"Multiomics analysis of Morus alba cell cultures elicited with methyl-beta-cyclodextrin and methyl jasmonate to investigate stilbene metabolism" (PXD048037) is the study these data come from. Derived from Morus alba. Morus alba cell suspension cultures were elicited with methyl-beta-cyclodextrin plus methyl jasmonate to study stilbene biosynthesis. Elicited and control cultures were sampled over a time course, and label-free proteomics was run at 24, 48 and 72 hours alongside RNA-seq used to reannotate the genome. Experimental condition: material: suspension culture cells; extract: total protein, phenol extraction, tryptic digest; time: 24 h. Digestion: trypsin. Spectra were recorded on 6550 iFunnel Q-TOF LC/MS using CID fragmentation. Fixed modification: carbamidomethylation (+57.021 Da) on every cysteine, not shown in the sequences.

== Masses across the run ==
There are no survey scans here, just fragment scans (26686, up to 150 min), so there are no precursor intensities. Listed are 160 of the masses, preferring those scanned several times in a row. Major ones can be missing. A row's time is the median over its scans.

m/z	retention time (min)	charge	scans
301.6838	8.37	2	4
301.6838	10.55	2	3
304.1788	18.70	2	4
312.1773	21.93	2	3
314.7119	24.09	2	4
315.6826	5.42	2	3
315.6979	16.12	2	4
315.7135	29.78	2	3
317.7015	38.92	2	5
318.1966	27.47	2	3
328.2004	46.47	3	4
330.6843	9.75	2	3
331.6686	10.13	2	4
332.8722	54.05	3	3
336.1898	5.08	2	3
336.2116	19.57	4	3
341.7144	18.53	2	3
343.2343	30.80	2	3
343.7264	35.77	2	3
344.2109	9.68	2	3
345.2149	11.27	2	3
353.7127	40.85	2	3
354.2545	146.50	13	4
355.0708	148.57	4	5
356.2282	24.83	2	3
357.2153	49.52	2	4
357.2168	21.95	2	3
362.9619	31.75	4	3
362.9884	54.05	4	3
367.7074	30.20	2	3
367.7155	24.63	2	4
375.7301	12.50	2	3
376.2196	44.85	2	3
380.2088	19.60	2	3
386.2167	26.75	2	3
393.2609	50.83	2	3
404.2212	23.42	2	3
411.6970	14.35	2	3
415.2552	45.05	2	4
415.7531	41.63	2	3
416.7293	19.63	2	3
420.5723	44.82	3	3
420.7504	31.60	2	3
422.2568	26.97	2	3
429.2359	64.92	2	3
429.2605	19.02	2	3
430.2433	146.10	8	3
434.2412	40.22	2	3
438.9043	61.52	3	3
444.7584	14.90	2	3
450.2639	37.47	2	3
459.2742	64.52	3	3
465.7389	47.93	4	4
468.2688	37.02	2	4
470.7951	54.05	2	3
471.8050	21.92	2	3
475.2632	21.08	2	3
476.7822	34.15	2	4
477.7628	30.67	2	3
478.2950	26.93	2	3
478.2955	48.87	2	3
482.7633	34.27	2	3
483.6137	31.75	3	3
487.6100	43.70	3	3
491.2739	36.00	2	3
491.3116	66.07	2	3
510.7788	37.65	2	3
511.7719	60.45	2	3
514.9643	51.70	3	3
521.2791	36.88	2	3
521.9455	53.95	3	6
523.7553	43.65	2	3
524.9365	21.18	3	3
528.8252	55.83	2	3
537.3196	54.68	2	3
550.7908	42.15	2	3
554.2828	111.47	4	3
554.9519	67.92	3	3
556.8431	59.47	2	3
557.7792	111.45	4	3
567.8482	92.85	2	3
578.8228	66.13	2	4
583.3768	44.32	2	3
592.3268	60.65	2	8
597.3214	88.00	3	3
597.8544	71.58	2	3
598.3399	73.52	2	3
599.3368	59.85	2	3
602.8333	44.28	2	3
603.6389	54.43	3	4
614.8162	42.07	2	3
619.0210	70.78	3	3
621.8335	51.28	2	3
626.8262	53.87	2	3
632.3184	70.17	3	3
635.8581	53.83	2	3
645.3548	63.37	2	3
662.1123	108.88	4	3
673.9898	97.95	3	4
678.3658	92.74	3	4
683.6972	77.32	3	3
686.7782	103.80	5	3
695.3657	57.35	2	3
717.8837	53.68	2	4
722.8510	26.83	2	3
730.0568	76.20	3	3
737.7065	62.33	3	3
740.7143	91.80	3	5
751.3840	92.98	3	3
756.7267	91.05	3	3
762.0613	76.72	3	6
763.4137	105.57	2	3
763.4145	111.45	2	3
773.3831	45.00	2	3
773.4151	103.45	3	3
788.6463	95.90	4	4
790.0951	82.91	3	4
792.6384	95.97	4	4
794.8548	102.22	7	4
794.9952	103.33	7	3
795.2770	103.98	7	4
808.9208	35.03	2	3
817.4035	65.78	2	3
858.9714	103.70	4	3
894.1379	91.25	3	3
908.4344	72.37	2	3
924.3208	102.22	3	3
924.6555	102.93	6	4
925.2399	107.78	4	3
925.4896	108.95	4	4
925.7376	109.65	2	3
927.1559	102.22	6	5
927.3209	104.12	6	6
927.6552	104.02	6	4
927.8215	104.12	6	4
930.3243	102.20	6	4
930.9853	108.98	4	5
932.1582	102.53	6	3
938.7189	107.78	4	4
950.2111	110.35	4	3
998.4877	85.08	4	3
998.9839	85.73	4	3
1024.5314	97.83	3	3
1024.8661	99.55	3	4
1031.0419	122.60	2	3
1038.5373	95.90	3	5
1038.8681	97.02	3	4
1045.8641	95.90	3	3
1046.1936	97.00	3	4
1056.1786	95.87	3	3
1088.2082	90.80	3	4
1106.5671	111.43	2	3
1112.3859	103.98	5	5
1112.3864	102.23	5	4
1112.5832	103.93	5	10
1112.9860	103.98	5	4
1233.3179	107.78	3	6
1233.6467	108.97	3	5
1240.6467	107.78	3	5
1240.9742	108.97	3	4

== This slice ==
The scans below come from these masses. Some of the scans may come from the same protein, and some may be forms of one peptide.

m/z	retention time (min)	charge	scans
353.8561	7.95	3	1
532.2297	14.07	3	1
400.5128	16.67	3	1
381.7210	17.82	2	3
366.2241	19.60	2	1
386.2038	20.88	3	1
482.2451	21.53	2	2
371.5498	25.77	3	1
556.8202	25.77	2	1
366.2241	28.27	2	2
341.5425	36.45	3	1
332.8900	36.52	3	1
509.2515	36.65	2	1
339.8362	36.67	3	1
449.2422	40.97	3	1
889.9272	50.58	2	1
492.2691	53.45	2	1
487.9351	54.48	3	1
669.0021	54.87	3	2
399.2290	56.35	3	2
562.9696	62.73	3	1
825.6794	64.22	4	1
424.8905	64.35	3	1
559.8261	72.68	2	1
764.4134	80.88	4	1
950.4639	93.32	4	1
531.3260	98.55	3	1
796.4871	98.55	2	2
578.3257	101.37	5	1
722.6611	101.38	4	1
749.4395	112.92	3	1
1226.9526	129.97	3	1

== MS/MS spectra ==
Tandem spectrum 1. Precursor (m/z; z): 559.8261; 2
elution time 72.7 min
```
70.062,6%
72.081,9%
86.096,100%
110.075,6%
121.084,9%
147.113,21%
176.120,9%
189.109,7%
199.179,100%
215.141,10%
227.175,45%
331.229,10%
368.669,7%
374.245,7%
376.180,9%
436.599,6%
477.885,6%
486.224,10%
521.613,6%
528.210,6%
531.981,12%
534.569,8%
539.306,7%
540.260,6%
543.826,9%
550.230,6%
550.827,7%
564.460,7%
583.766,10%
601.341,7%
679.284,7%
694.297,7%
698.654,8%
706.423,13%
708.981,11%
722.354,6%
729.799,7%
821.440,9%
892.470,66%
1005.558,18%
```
Ranking:
* LLADDLFLAK (confidence 0.99)
From: Protein RETICULATA-RELATED 4 (L484_015316, W9RR31, Morus notabilis)
Labelled peaks:
mz,ion
86.096,imm(L/I)
199.179,a2
892.470,y8
227.175,b2
147.113,y1
1005.558,y9
706.423,y6
331.229,y3
821.440,y7
374.245,internal LFL
550.827,parent-H2O++

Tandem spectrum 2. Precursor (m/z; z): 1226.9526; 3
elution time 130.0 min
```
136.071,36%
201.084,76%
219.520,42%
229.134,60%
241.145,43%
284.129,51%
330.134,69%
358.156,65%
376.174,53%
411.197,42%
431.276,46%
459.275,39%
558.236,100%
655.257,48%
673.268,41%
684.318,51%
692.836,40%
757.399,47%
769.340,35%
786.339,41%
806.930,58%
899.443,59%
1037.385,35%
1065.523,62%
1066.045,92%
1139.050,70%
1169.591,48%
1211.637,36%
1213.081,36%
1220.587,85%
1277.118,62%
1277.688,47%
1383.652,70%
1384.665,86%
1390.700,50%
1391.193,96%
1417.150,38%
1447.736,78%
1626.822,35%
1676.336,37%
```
Ranking:
* EAEVEDLLNLLYFGSLFDVKPQSDFTSTMLTR (confidence 0.90)
From: Glycine-rich protein (L484_021067, W9R1K2, Morus notabilis)
Labelled peaks:
mz,ion
558.236,b5
1391.193,y24++ isotope
1384.665,b12-H2O
1220.587,y21++
201.084,b2
1383.652,y12
1139.050,y20++
330.134,b3
358.156,internal EVE
1277.118,y22++
1065.523,y19++
899.443,b8
1390.700,y24++
655.257,b6-H2O
673.268,b6
786.339,b7

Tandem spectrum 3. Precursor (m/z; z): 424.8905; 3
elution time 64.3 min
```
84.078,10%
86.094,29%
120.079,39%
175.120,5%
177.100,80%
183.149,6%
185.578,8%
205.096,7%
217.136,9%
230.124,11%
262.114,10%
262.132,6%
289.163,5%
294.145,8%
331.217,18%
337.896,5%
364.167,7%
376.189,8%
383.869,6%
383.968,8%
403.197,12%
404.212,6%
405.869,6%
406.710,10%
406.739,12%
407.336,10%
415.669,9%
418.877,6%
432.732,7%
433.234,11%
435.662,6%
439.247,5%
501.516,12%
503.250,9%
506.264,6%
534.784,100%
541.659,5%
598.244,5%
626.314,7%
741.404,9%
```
Ranking:
* GFGFITFGDRR (confidence 0.99)
From: Glycine-rich RNA-binding, abscisic acid-inducible protein (L484_017027, W9RWS5, Morus notabilis)
Labelled peaks:
mz,ion
534.784,y9++
177.100,a2
120.079,imm(F)
86.094,imm(L/I)
331.217,y2
262.114,b3
376.189,y6++
432.732,y7++
205.096,b2
418.877,parent-H2O+++
506.264,y8++
175.120,y1

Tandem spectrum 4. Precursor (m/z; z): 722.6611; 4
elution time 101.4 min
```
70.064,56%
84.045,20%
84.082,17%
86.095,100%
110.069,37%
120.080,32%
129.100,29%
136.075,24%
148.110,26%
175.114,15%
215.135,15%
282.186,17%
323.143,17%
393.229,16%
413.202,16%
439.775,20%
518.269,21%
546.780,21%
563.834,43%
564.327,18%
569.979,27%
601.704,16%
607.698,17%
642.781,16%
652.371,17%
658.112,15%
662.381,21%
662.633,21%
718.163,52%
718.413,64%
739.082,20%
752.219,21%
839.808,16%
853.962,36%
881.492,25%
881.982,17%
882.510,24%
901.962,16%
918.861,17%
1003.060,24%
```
Ranking:
* EITTTKPLALLGHGITDIEVHFLQIK (confidence 0.60)
* anything else (confidence 0.40)
From: Chalcone-flavonone isomerase family protein (CHI3, A0A0M4KLL4, Morus alba), if the peptide is right
Labelled peaks:
mz,ion
86.095,imm(L/I)
718.413,parent-NH3++++
70.064,imm(P)
718.163,parent-H2O++++
563.834,y9++
110.069,imm(H)
853.962,y15++
120.080,imm(F)
881.492,b17++
882.510,y24+++
84.045,imm(E-H2O)
84.082,imm(K-NH3)
215.135,a2

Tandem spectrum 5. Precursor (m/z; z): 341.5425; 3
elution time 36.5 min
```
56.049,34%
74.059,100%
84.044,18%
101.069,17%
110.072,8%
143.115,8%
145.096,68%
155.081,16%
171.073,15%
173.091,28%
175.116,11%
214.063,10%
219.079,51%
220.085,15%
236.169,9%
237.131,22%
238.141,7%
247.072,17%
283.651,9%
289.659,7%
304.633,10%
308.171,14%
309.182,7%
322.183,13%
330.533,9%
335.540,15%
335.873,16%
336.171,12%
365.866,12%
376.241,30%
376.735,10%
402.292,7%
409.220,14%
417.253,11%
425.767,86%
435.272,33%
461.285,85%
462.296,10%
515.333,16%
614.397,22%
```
Ranking:
* TAVHVNLIR (confidence 0.99)
From: UBA and UBX domain-containing protein (L484_014152, W9RY20, Morus notabilis)
Labelled peaks:
mz,ion
74.059,a1
425.767,y7++
461.285,y8++
145.096,a2
173.091,b2
614.397,y5
155.081,b2-H2O
515.333,y4
335.873,parent-H2O+++ isotope
335.540,parent-H2O+++
409.220,b4
308.171,internal AVH
417.253,y7-NH3++
175.116,y1
110.072,imm(H)

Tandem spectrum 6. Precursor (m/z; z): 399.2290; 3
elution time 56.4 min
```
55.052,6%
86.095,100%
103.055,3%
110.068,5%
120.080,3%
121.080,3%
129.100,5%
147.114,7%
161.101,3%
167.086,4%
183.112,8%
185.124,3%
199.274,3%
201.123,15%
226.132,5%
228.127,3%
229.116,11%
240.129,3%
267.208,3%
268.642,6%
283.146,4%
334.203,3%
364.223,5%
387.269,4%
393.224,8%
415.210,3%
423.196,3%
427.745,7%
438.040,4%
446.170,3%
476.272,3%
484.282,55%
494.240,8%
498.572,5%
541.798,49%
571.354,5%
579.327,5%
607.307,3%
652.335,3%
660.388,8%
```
Ranking:
* LDLGHALSLEK (confidence 0.99)
From: 3-hydroxybutyryl-CoA dehydratase (L484_009258, W9SEF1, Morus notabilis)
Labelled peaks:
mz,ion
86.095,imm(L/I)
484.282,y9++
541.798,y10++
201.123,a2
229.116,b2
393.224,parent-H2O+++
660.388,y6
427.745,y8++
147.114,y1
268.642,b5++
571.354,y5-H2O
110.068,imm(H)
476.272,y4
423.196,internal DLGH

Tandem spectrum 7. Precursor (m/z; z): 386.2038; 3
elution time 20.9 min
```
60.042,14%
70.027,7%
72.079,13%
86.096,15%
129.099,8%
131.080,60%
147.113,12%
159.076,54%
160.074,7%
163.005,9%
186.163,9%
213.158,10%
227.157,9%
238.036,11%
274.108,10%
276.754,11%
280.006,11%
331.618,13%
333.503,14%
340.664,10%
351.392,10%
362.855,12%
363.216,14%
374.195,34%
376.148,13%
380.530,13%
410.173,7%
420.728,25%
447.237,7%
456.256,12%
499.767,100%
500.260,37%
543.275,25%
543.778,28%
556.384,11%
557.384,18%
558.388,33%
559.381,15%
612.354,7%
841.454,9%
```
Ranking:
* ASSADLNLTHK (confidence 0.99)
From: Ureidoglycolate hydrolase (L484_016363, W9QEA9, Morus notabilis)
Labelled peaks:
mz,ion
499.767,y9++
131.080,a2
159.076,b2
543.778,y10++ isotope
420.728,y7++
543.275,y10++
86.096,imm(L/I)
363.216,y6++
380.530,parent-NH3+++
147.113,y1
456.256,y8++
612.354,y5

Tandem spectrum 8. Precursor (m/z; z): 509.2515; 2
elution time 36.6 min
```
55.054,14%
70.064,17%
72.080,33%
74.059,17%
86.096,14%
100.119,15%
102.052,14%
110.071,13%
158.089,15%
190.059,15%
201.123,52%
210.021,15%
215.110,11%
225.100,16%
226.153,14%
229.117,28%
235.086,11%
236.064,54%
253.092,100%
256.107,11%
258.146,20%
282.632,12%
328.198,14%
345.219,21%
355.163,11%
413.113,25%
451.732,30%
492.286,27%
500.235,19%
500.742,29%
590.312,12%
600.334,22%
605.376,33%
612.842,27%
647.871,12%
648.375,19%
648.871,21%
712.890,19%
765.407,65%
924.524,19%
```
Ranking:
* DHCIFLGR (confidence 0.99)
From: Pyruvate dehydrogenase E1 component subunit alpha (L484_027852, W9RNK6, Morus notabilis)
Labelled peaks:
mz,ion
253.092,b2
765.407,y6
605.376,y5
451.732,y7++
500.742,parent-NH3++
492.286,y4
413.113,b3
345.219,y3
500.235,parent-H2O++
225.100,a2
158.089,y1-NH3
328.198,y3-NH3
86.096,imm(L/I)
110.071,imm(H)
215.110,y2-NH3
235.086,b2-H2O

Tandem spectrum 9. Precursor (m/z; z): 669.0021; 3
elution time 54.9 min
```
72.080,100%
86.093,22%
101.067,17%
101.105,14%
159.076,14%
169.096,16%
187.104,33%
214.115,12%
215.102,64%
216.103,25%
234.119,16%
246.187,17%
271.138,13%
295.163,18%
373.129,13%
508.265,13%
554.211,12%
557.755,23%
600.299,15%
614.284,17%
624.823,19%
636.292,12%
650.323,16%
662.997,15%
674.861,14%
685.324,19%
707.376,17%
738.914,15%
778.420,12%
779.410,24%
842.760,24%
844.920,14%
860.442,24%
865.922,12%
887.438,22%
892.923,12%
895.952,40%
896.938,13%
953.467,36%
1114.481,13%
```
Ranking:
* VDANEEVNKDLAAQFDVK (confidence 0.90)
From: Protein disulfide-isomerase (L484_013361, W9R743, Morus notabilis)
Labelled peaks:
mz,ion
72.080,imm(V)
215.102,b2
895.952,y16++
953.467,y17++
860.442,y15++
557.755,b10++
887.438,y16-NH3++
685.324,b13++
624.823,y11++
614.284,b11++
707.376,y6
662.997,parent-H2O+++
271.138,internal AAQ
1114.481,b10
778.420,y7

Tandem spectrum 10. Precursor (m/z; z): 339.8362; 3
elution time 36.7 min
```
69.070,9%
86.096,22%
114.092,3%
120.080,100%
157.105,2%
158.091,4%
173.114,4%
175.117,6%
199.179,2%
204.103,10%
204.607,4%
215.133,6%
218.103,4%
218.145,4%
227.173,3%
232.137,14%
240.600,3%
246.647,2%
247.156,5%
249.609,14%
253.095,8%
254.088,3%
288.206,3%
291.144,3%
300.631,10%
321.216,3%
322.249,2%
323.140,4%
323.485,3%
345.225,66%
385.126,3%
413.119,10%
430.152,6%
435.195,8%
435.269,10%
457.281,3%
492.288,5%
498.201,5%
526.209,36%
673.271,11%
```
Same neutral mass as scan 8, in a different charge state and at about the same time. Recurring here: scan 8's b2, b3, y3 and y4.
Ranking:
* DHCIFLGR (confidence 0.99)
From: Pyruvate dehydrogenase E1 component subunit alpha (L484_027852, W9RNK6, Morus notabilis)
Labelled peaks:
mz,ion
120.080,imm(F)
345.225,y3
526.209,b4
86.096,imm(L/I)
232.137,y2
673.271,b5
413.119,b3
253.095,b2
175.117,y1
492.288,y4
173.114,y3++
158.091,y1-NH3
385.126,a3
246.647,y4++
157.105,y1-H2O

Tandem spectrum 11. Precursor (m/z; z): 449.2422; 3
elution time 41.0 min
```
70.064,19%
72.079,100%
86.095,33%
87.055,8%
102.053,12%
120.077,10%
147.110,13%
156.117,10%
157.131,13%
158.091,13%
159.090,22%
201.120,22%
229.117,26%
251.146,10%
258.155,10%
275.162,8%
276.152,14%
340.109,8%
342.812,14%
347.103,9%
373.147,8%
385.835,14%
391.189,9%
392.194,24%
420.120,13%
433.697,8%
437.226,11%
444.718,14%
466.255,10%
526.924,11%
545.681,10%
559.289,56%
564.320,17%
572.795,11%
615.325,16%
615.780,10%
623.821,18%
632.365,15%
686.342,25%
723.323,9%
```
Ranking:
* VEGEWIIKDEK (confidence 0.95)
From: Activator of Hsp90 ATPase AHSA1-like N-terminal domain-containing protein (L484_020747, W9QUG2, Morus notabilis)
Labelled peaks:
mz,ion
72.079,imm(V)
559.289,y9++
86.095,imm(L/I)
229.117,b2
201.120,a2
159.090,imm(W)
623.821,y10++
615.325,y5-NH3
632.365,y5
276.152,y2
147.110,y1
102.053,imm(E)
466.255,y7++
391.189,y3
373.147,internal GEW

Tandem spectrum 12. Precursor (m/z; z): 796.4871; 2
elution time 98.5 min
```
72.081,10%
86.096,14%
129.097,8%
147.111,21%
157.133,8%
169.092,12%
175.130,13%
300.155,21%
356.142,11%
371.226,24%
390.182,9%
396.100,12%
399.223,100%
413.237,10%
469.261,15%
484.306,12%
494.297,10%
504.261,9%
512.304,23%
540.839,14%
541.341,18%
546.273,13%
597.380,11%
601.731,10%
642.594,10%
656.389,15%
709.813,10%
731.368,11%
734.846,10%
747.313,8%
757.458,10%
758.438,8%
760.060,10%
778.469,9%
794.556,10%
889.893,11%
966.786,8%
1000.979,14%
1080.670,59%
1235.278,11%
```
Ranking:
* AIDVIPLLTPAVLEK (confidence 0.90)
From: Probable voltage-gated potassium channel subunit beta (L484_017907, W9R938, Morus notabilis)
Labelled peaks:
mz,ion
399.223,b4
1080.670,y10
371.226,y3-H2O
512.304,b5
300.155,b3
147.111,y1
541.341,y5-H2O
656.389,y6
86.096,imm(L/I)
540.839,y10++
597.380,y11++
72.081,imm(V)
757.458,y7
413.237,internal AVLE
494.297,b5-H2O
157.133,a2

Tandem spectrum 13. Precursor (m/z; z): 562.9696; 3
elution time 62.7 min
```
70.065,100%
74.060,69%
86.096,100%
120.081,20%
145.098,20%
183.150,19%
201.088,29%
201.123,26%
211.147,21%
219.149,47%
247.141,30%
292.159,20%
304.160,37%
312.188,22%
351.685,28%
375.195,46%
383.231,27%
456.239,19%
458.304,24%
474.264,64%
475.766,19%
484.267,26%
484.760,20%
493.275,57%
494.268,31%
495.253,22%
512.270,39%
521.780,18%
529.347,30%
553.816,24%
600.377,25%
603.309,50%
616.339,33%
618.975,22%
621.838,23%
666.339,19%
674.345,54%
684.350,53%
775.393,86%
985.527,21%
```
Ranking:
* EVSLTATPLTAEVAER (confidence 0.90)
From: 3-hydroxybutyryl-CoA dehydratase (L484_009258, W9SEF1, Morus notabilis)
Labelled peaks:
mz,ion
70.065,imm(P)
86.096,imm(L/I)
775.393,y7
74.060,imm(T)
474.264,y4
674.345,y6
684.350,b7-H2O
603.309,y5
375.195,y3
512.270,b5-H2O
304.160,y2
201.088,internal AE
484.267,y9-H2O++
201.123,a2
985.527,y9
484.760,y9-NH3++

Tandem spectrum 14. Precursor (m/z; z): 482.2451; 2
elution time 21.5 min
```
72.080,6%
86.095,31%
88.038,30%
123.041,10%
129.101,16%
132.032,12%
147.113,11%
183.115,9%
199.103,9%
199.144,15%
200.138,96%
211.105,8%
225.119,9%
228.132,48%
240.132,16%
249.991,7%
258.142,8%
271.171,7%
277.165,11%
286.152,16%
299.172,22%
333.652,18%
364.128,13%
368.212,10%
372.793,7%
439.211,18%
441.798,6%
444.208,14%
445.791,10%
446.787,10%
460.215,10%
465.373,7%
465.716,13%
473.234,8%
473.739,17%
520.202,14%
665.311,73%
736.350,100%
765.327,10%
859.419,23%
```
Ranking:
* NLAPEYEK (confidence 0.95)
From: Protein disulfide-isomerase (L484_013361, W9R743, Morus notabilis)
Labelled peaks:
mz,ion
736.350,y6
200.138,a2
665.311,y5
228.132,b2
86.095,imm(L/I)
299.172,b3
439.211,y3
129.101,y1-H2O
147.113,y1
473.234,parent-H2O++
211.105,b2-NH3
258.142,y2-H2O

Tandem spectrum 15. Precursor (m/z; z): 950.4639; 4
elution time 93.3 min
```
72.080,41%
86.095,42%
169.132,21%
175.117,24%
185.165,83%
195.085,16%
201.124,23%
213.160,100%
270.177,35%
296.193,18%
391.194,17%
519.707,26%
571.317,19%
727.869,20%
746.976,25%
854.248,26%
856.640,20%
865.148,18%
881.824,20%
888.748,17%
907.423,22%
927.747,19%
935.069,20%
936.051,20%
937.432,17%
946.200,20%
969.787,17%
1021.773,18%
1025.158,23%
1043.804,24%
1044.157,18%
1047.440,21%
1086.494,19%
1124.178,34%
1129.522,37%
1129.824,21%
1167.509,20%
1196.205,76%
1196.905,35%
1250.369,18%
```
Ranking: no confident match

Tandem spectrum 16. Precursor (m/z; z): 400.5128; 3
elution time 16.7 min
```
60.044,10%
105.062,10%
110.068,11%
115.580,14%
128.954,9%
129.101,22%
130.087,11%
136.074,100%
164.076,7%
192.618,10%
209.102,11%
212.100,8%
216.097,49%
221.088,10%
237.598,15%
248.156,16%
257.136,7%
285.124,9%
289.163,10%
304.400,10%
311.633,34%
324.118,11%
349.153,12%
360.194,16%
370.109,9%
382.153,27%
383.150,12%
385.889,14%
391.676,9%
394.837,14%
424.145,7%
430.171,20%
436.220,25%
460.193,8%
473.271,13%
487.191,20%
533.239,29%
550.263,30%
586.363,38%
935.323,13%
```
Ranking:
* AHDYYNGMTK (confidence 0.99)
From: 3-hydroxybutyryl-CoA dehydratase (L484_009258, W9SEF1, Morus notabilis)
Labelled peaks:
mz,ion
136.074,imm(Y)
550.263,y5
533.239,y5-NH3
436.220,y4
129.101,y1-H2O
487.191,b4
248.156,y2
394.837,parent-NH3+++
115.580,y2-H2O++
935.323,b8-NH3
130.087,y1-NH3
209.102,b2

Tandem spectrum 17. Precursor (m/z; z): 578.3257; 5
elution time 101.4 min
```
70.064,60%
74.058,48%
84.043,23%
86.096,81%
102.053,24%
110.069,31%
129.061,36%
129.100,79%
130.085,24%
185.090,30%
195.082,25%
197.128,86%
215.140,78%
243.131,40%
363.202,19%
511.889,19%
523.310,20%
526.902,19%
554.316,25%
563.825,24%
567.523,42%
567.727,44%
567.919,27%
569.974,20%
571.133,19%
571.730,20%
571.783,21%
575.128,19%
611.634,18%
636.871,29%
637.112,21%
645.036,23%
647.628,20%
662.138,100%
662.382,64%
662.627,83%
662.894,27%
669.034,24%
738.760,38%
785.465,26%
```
Ranking:
* EITTTKPLALLGHGITDIEVHFLQIK (confidence 0.60)
* anything else (confidence 0.40)
From: Chalcone-flavonone isomerase family protein (CHI3, A0A0M4KLL4, Morus alba), if the peptide is right
Labelled peaks:
mz,ion
86.096,imm(L/I)
129.100,y1-H2O
215.140,a2
70.064,imm(P)
243.131,b2
738.760,y20+++
110.069,imm(H)
785.465,y6
102.053,a1
563.825,y9++
130.085,y1-NH3
645.036,y17+++
84.043,imm(E-H2O)

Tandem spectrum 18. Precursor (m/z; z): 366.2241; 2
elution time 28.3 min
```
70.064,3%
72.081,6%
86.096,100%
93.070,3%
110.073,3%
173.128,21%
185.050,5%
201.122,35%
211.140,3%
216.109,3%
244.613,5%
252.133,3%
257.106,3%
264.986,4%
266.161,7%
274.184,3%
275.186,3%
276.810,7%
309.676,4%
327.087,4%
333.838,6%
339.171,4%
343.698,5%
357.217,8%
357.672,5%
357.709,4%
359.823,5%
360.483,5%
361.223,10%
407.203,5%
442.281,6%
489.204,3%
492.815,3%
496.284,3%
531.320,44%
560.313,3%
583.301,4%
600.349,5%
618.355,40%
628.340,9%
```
Ranking:
* LSGLSVR (confidence 0.80)
* anything else (confidence 0.20)
From: Ureidoglycolate hydrolase (L484_016363, W9QEA9, Morus notabilis), if the peptide is right
Labelled peaks:
mz,ion
86.096,imm(L/I)
531.320,y5
618.355,y6
201.122,b2
173.128,a2
361.223,y3
357.217,parent-H2O++
266.161,y5++
72.081,imm(V)
600.349,y6-H2O
357.709,parent-NH3++
309.676,y6++
274.184,y2

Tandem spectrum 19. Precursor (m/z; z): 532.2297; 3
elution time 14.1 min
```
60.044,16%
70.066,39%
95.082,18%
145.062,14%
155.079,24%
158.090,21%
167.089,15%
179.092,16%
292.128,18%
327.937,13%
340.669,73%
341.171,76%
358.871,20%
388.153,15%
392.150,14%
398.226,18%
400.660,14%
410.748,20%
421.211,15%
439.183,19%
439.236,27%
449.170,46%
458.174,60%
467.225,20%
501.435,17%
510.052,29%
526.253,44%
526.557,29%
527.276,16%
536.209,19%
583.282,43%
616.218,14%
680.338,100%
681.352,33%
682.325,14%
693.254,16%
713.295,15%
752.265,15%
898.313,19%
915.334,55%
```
Ranking:
* YHGHSMSDPGSTYR (confidence 0.90)
From: Pyruvate dehydrogenase E1 component subunit alpha (L484_027852, W9RNK6, Morus notabilis)
Labelled peaks:
mz,ion
680.338,y6
340.669,y6++
458.174,b8++
915.334,b8
449.170,b8-H2O++
526.253,y4
583.282,y5
70.066,imm(P)
526.557,parent-NH3+++
439.236,y3
158.090,y1-NH3
60.044,imm(S)
713.295,b6
421.211,y3-H2O
400.660,b7++
145.062,internal GS

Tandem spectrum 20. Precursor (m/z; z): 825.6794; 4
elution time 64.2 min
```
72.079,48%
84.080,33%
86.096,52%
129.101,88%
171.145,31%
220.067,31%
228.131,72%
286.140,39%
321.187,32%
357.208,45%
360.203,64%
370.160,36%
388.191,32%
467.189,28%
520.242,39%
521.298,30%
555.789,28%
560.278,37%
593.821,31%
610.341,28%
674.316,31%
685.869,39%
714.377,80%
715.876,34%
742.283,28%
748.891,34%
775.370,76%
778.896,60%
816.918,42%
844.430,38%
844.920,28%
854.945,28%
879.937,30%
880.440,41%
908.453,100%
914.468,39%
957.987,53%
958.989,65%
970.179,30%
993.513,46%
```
Ranking:
* EKVVGIDLGTTNSAVGAMEGGKPTIVTNAEGQR (confidence 0.90)
From: Stromal 70 kDa heat shock-related protein (L484_002330, W9R0D5, Morus notabilis)
Labelled peaks:
mz,ion
908.453,y18++
714.377,y14++
775.370,y7
360.203,y3
778.896,y15++
957.987,y19++
86.096,imm(L/I)
72.079,imm(V)
993.513,y20++
357.208,b3
880.440,y17++ isotope
685.869,y13++
286.140,internal GID
844.430,y16++
560.278,y5
84.080,imm(K-NH3)
388.191,y7++
674.316,y6
879.937,y17++

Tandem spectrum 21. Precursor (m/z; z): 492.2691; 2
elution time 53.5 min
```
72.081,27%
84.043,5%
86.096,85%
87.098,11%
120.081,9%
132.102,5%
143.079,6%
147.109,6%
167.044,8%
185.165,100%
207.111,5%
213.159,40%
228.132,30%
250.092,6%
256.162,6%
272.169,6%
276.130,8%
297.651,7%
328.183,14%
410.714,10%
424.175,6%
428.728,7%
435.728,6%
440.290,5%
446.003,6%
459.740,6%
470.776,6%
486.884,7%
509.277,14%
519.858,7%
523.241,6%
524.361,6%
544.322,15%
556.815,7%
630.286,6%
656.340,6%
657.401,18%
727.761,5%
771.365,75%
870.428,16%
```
Ranking:
* IVDFFQSK (confidence 0.90)
From: Chalcone-flavonone isomerase family protein (CHI3, A0A0M4KLL4, Morus alba)
Labelled peaks:
mz,ion
185.165,a2
86.096,imm(L/I)
771.365,y6
213.159,b2
72.081,imm(V)
870.428,y7
509.277,y4
328.183,b3
87.098,imm(L/I) isotope
120.081,imm(F)
435.728,y7++
656.340,y5
84.043,imm(Q-NH3)

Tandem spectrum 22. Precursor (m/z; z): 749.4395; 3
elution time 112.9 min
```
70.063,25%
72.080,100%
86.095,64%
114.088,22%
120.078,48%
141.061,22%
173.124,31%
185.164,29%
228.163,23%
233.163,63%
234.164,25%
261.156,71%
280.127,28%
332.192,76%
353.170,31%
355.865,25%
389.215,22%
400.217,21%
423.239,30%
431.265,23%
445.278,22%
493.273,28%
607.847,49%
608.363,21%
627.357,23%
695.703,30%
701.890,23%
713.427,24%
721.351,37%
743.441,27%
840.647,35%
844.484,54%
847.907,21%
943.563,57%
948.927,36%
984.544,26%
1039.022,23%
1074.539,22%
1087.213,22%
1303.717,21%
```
Ranking:
* LFAVGTVSSLVGTAVTNALINAK (confidence 0.90)
From: Protein RETICULATA-RELATED 4 (L484_015316, W9RR31, Morus notabilis)
Labelled peaks:
mz,ion
72.080,imm(V)
332.192,b3
261.156,b2
86.095,imm(L/I)
233.163,a2
943.563,y9
844.484,y8
120.078,imm(F)
743.441,y7
984.544,y21-H2O++
234.164,a2 isotope
627.357,y13-H2O++
431.265,b4
445.278,y4
400.217,internal TNAL
1303.717,b14

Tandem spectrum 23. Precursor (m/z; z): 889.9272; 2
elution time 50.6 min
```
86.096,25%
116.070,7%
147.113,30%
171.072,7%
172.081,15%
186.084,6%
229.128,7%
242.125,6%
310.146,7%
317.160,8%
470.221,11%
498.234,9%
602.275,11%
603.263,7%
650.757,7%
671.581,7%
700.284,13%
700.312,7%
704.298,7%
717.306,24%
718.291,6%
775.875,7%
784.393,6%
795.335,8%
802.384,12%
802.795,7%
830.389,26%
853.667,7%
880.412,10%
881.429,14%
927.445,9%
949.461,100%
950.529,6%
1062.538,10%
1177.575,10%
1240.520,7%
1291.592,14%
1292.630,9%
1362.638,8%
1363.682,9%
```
Ranking:
* LDSTANDIPNDTFEVK (confidence 0.99)
From: Protein disulfide-isomerase (L484_013361, W9R743, Morus notabilis)
Labelled peaks:
mz,ion
949.461,y8
147.113,y1
830.389,b8
86.096,imm(L/I)
717.306,b7
1291.592,y11
881.429,parent-NH3++
700.284,b7-NH3
470.221,b5-H2O
602.275,b6
1062.538,y9
1177.575,y10
927.445,b9
1362.638,y12
775.875,y14++
1240.520,b12-NH3

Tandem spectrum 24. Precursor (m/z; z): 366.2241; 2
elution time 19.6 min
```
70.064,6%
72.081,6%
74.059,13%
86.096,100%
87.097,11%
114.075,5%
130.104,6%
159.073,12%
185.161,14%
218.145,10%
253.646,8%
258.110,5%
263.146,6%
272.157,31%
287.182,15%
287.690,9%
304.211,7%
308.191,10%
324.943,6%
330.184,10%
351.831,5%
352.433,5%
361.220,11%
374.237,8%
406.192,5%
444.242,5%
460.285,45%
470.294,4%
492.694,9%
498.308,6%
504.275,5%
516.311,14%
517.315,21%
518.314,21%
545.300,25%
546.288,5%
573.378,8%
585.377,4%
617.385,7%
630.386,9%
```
Ranking:
* TGIVVSR (confidence 0.95)
From: 2,3-bisphosphoglycerate-independent phosphoglycerate mutase 1 (L484_009684, W9S310, Morus notabilis)
Labelled peaks:
mz,ion
86.096,imm(L/I)
460.285,y4
272.157,b3
287.182,y5++
74.059,a1
159.073,b2
361.220,y3
630.386,y6
573.378,y5
72.081,imm(V)
470.294,b5

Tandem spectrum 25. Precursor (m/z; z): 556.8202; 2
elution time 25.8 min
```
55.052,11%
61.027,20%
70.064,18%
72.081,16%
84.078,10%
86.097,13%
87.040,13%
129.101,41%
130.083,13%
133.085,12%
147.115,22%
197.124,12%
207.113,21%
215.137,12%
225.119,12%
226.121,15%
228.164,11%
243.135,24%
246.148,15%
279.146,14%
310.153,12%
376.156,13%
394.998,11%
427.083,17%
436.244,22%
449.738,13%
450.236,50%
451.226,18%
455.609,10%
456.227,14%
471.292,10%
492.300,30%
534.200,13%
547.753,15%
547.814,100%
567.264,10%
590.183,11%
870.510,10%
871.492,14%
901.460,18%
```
Ranking:
* ELGDKVPGAVK (confidence 0.90)
From: Stromal 70 kDa heat shock-related protein (L484_002330, W9R0D5, Morus notabilis)
Labelled peaks:
mz,ion
547.814,parent-H2O++
492.300,y10++
243.135,b2
147.115,y1
70.064,imm(P)
72.081,imm(V)
226.121,internal PGA
86.097,imm(L/I)
215.137,a2
870.510,y9
471.292,y5

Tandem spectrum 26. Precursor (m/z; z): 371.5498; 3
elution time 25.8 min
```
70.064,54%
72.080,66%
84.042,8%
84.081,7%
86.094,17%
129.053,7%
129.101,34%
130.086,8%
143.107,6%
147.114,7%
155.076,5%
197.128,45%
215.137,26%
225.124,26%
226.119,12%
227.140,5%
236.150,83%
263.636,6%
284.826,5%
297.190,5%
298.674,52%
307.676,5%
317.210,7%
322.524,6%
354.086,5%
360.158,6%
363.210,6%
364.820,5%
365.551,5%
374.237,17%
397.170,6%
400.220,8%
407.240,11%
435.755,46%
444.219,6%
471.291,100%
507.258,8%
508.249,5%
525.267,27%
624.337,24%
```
Ranking:
* ELGDKVPGAVK (confidence 0.99)
From: Stromal 70 kDa heat shock-related protein (L484_002330, W9R0D5, Morus notabilis)
Labelled peaks:
mz,ion
471.291,y5
236.150,y5++
72.080,imm(V)
70.064,imm(P)
435.755,y9++
197.128,internal VP
129.101,y1-H2O
525.267,b5-H2O
215.137,a2
225.124,b2-H2O
624.337,b6-H2O
86.094,imm(L/I)
374.237,y4
226.119,internal PGA
407.240,y8++
130.086,y1-NH3
400.220,internal GDKV
147.114,y1
84.081,imm(K-NH3)
397.170,b4-H2O
365.551,parent-H2O+++

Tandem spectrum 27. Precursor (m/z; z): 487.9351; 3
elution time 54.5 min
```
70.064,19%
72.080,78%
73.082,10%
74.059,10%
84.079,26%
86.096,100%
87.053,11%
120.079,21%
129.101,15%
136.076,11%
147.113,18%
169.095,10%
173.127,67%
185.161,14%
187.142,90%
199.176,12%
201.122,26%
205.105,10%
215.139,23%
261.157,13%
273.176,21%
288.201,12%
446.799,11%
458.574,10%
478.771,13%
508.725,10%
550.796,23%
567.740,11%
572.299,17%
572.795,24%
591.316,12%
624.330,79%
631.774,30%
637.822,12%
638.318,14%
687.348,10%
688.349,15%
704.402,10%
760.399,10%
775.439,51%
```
Ranking:
* TLFVNNVHFAATK (confidence 0.90)
From: Polyadenylate-binding protein 2 (L484_000816, W9T2I8, Morus notabilis)
Labelled peaks:
mz,ion
86.096,imm(L/I)
187.142,a2
624.330,y11++
72.080,imm(V)
215.139,b2
550.796,y10++
120.079,imm(F)
147.113,y1
572.299,b10++
129.101,y1-H2O
74.059,y1++
73.082,imm(V) isotope

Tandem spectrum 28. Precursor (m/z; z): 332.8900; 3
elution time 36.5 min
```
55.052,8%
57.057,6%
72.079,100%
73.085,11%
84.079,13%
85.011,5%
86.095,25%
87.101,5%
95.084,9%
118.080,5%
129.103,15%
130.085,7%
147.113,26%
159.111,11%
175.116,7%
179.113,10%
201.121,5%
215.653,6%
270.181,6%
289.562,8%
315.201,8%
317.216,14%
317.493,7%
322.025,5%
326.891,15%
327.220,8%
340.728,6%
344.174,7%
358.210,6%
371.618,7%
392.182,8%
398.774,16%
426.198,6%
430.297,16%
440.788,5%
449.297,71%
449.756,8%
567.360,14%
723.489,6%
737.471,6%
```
Ranking:
* VTRPILGIK (confidence 0.99)
From: Protease Do-like 1 (L484_020508, W9SPU6, Morus notabilis)
Labelled peaks:
mz,ion
72.079,imm(V)
449.297,y8++
147.113,y1
86.095,imm(L/I)
430.297,y4
398.774,y7++
129.103,y1-H2O
326.891,parent-H2O+++
317.216,y3
567.360,b5
159.111,y3++
179.113,b3++
327.220,parent-NH3+++
130.085,y1-NH3
737.471,b7
340.728,b6++
215.653,y4++
201.121,b2
440.788,y8-NH3++

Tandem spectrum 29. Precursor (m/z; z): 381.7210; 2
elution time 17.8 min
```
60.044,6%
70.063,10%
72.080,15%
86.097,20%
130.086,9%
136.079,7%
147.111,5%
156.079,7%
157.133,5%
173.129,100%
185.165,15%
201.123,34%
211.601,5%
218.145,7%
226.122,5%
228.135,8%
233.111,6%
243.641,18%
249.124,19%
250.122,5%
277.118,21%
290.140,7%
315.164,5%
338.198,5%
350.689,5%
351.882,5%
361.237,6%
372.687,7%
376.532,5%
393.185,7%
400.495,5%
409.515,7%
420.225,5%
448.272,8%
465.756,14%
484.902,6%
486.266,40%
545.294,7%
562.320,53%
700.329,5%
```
Ranking:
* SLNSLTK (confidence 0.85)
* anything else (confidence 0.15)
From: 3-hydroxybutyryl-CoA dehydratase (L484_009258, W9SEF1, Morus notabilis)
Labelled peaks:
mz,ion
173.129,a2
562.320,y5
201.123,b2
86.097,imm(L/I)
130.086,y1-NH3
448.272,y4
228.135,internal LN
545.294,y5-NH3
361.237,y3
60.044,a1
338.198,y6++
315.164,b3
147.111,y1

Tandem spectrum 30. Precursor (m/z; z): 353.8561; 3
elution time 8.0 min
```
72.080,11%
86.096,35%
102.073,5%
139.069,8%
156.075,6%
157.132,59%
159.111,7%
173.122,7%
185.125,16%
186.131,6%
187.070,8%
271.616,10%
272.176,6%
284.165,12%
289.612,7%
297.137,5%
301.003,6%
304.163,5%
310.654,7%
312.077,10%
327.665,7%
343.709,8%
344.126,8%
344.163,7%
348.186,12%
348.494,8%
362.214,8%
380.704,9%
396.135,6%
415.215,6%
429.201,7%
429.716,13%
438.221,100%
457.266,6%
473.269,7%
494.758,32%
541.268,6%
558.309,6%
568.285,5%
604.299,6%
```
Ranking:
* ALDRNESVR (confidence 0.98)
From: 3-hydroxybutyryl-CoA dehydratase (L484_009258, W9SEF1, Morus notabilis)
Labelled peaks:
mz,ion
438.221,y7++
157.132,a2
86.096,imm(L/I)
494.758,y8++
185.125,b2
72.080,imm(V)
380.704,y6++
604.299,y5
186.131,b2 isotope

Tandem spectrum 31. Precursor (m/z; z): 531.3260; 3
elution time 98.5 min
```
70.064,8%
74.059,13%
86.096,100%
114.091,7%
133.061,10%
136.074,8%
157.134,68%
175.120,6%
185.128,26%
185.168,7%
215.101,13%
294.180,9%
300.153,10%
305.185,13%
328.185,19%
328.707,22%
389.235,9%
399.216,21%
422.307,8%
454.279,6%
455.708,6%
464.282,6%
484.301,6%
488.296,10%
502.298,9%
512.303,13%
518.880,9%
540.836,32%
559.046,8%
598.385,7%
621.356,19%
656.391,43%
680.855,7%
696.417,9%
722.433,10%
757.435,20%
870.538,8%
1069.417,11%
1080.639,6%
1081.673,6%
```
The same neutral mass as scan 12, at another charge and at about the same time. The peaks in common include scan 12's b3, b4, b5, y6 and y10++.
Ranking:
* AIDVIPLLTPAVLEK (confidence 0.99)
From: Probable voltage-gated potassium channel subunit beta (L484_017907, W9R938, Morus notabilis)
Labelled peaks:
mz,ion
86.096,imm(L/I)
157.134,a2
656.391,y6
540.836,y10++
185.128,b2
328.707,y6++
399.216,b4
757.435,y7
328.185,internal IDV
74.059,y1++
215.101,internal DV
512.303,b5
300.153,b3
722.433,b7
488.296,y4
389.235,y3
870.538,y8
70.064,imm(P)
1080.639,y10

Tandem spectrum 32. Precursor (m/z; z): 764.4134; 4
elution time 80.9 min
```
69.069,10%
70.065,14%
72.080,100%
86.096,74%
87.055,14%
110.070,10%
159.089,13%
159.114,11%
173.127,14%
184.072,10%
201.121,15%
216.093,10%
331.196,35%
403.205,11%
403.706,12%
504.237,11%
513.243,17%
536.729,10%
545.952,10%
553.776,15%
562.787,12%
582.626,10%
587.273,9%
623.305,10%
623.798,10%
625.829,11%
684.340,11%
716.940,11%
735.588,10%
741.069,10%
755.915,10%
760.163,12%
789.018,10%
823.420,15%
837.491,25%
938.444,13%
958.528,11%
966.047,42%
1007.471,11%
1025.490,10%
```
Ranking:
* HVLESGSIDSVGTVGILELHPGAINS(fo)IPSK (confidence 0.20)
* HVLESGSIDSVGT(fo)VGILELHPGAINSIPSK (confidence 0.05)
* anything else (confidence 0.75)
The doubt is over which residue is modified.
From: Ureidoglycolate hydrolase (L484_016363, W9QEA9, Morus notabilis), if the peptide is right
Labelled peaks, assuming the first:
mz,ion
72.080,imm(V)
86.096,imm(L/I)
966.047,y19++
331.196,y3
513.243,b10++
553.776,b11-H2O++
823.420,b8
201.121,internal SI
87.055,imm(N)
173.127,internal SI-CO
70.065,imm(P)
938.444,b9
760.163,parent-NH3++++
562.787,b11++
504.237,b10-H2O++
1007.471,b10-H2O
403.205,b8-H2O++
623.305,b6
1025.490,b10
110.070,imm(H)

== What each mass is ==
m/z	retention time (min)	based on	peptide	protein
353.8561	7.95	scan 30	ALDRNESVR	3-hydroxybutyryl-CoA dehydratase (W9SEF1)
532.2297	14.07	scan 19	YHGHSMSDPGSTYR	Pyruvate dehydrogenase E1 component subunit alpha (W9RNK6)
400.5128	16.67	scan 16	AHDYYNGMTK	3-hydroxybutyryl-CoA dehydratase (W9SEF1)
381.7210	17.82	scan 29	SLNSLTK	3-hydroxybutyryl-CoA dehydratase (W9SEF1)
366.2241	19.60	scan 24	TGIVVSR	2,3-bisphosphoglycerate-independent phosphoglycerate mutase 1 (W9S310)
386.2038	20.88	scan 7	ASSADLNLTHK	Ureidoglycolate hydrolase (W9QEA9)
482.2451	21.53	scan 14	NLAPEYEK	Protein disulfide-isomerase (W9R743)
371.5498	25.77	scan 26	ELGDKVPGAVK	Stromal 70 kDa heat shock-related protein (W9R0D5)
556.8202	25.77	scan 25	ELGDKVPGAVK	Stromal 70 kDa heat shock-related protein (W9R0D5)
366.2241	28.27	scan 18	LSGLSVR (uncertain)	Ureidoglycolate hydrolase (W9QEA9), if the peptide is right
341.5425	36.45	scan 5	TAVHVNLIR	UBA and UBX domain-containing protein (W9RY20)
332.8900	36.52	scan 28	VTRPILGIK	Protease Do-like 1 (W9SPU6)
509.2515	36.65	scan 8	DHCIFLGR	Pyruvate dehydrogenase E1 component subunit alpha (W9RNK6)
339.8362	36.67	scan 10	DHCIFLGR	Pyruvate dehydrogenase E1 component subunit alpha (W9RNK6)
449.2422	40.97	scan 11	VEGEWIIKDEK	Activator of Hsp90 ATPase AHSA1-like N-terminal domain-containing protein (W9QUG2)
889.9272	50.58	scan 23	LDSTANDIPNDTFEVK	Protein disulfide-isomerase (W9R743)
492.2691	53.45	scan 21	IVDFFQSK	CHI3
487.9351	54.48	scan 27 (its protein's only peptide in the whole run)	TLFVNNVHFAATK	Polyadenylate-binding protein 2 (W9T2I8) (rests on one peptide)
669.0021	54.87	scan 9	VDANEEVNKDLAAQFDVK	Protein disulfide-isomerase (W9R743)
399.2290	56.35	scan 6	LDLGHALSLEK	3-hydroxybutyryl-CoA dehydratase (W9SEF1)
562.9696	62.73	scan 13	EVSLTATPLTAEVAER	3-hydroxybutyryl-CoA dehydratase (W9SEF1)
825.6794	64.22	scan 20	EKVVGIDLGTTNSAVGAMEGGKPTIVTNAEGQR	Stromal 70 kDa heat shock-related protein (W9R0D5)
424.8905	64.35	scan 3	GFGFITFGDRR	Glycine-rich RNA-binding, abscisic acid-inducible protein (W9RWS5)
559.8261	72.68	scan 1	LLADDLFLAK	Protein RETICULATA-RELATED 4 (W9RR31)
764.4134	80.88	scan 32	HVLESGSIDSVGTVGILELHPGAINS(fo)IPSK (only a guess)	Ureidoglycolate hydrolase (W9QEA9), if the peptide is right
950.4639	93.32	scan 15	unassigned	-
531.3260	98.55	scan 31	AIDVIPLLTPAVLEK	Probable voltage-gated potassium channel subunit beta (W9R938)
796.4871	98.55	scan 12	AIDVIPLLTPAVLEK	Probable voltage-gated potassium channel subunit beta (W9R938)
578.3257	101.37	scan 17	EITTTKPLALLGHGITDIEVHFLQIK (uncertain)	CHI3, if the peptide is right
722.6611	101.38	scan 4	EITTTKPLALLGHGITDIEVHFLQIK (uncertain)	CHI3, if the peptide is right
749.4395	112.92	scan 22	LFAVGTVSSLVGTAVTNALINAK	Protein RETICULATA-RELATED 4 (W9RR31)
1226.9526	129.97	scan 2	EAEVEDLLNLLYFGSLFDVKPQSDFTSTMLTR	Glycine-rich protein (W9R1K2)

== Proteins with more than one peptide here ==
- Scans 1 and 22: 2 peptides of Protein RETICULATA-RELATED 4 (L484_015316, W9RR31, Morus notabilis). These scans cover residues 168-177 and 280-302 of its 392 residues.
- Scans 6, 13, 16, 29 and 30: 5 peptides of 3-hydroxybutyryl-CoA dehydratase (L484_009258, W9SEF1, Morus notabilis). These scans cover residues 29-35, 47-55, 161-176, 221-231 and 234-243 of its 265 residues.
- Scans 8, 10 and 19: 2 peptides of Pyruvate dehydrogenase E1 component subunit alpha (L484_027852, W9RNK6, Morus notabilis). These scans cover residues 53-60 and 223-236 of its 324 residues.
- Scans 9, 14 and 23: 3 peptides of Protein disulfide-isomerase (L484_013361, W9R743, Morus notabilis). These scans cover residues 63-70, 87-104 and 431-446 of its 502 residues.
- Scans 20, 25 and 26: 2 peptides of Stromal 70 kDa heat shock-related protein (L484_002330, W9R0D5, Morus notabilis). These scans cover residues 67-99 and 612-622 of its 707 residues.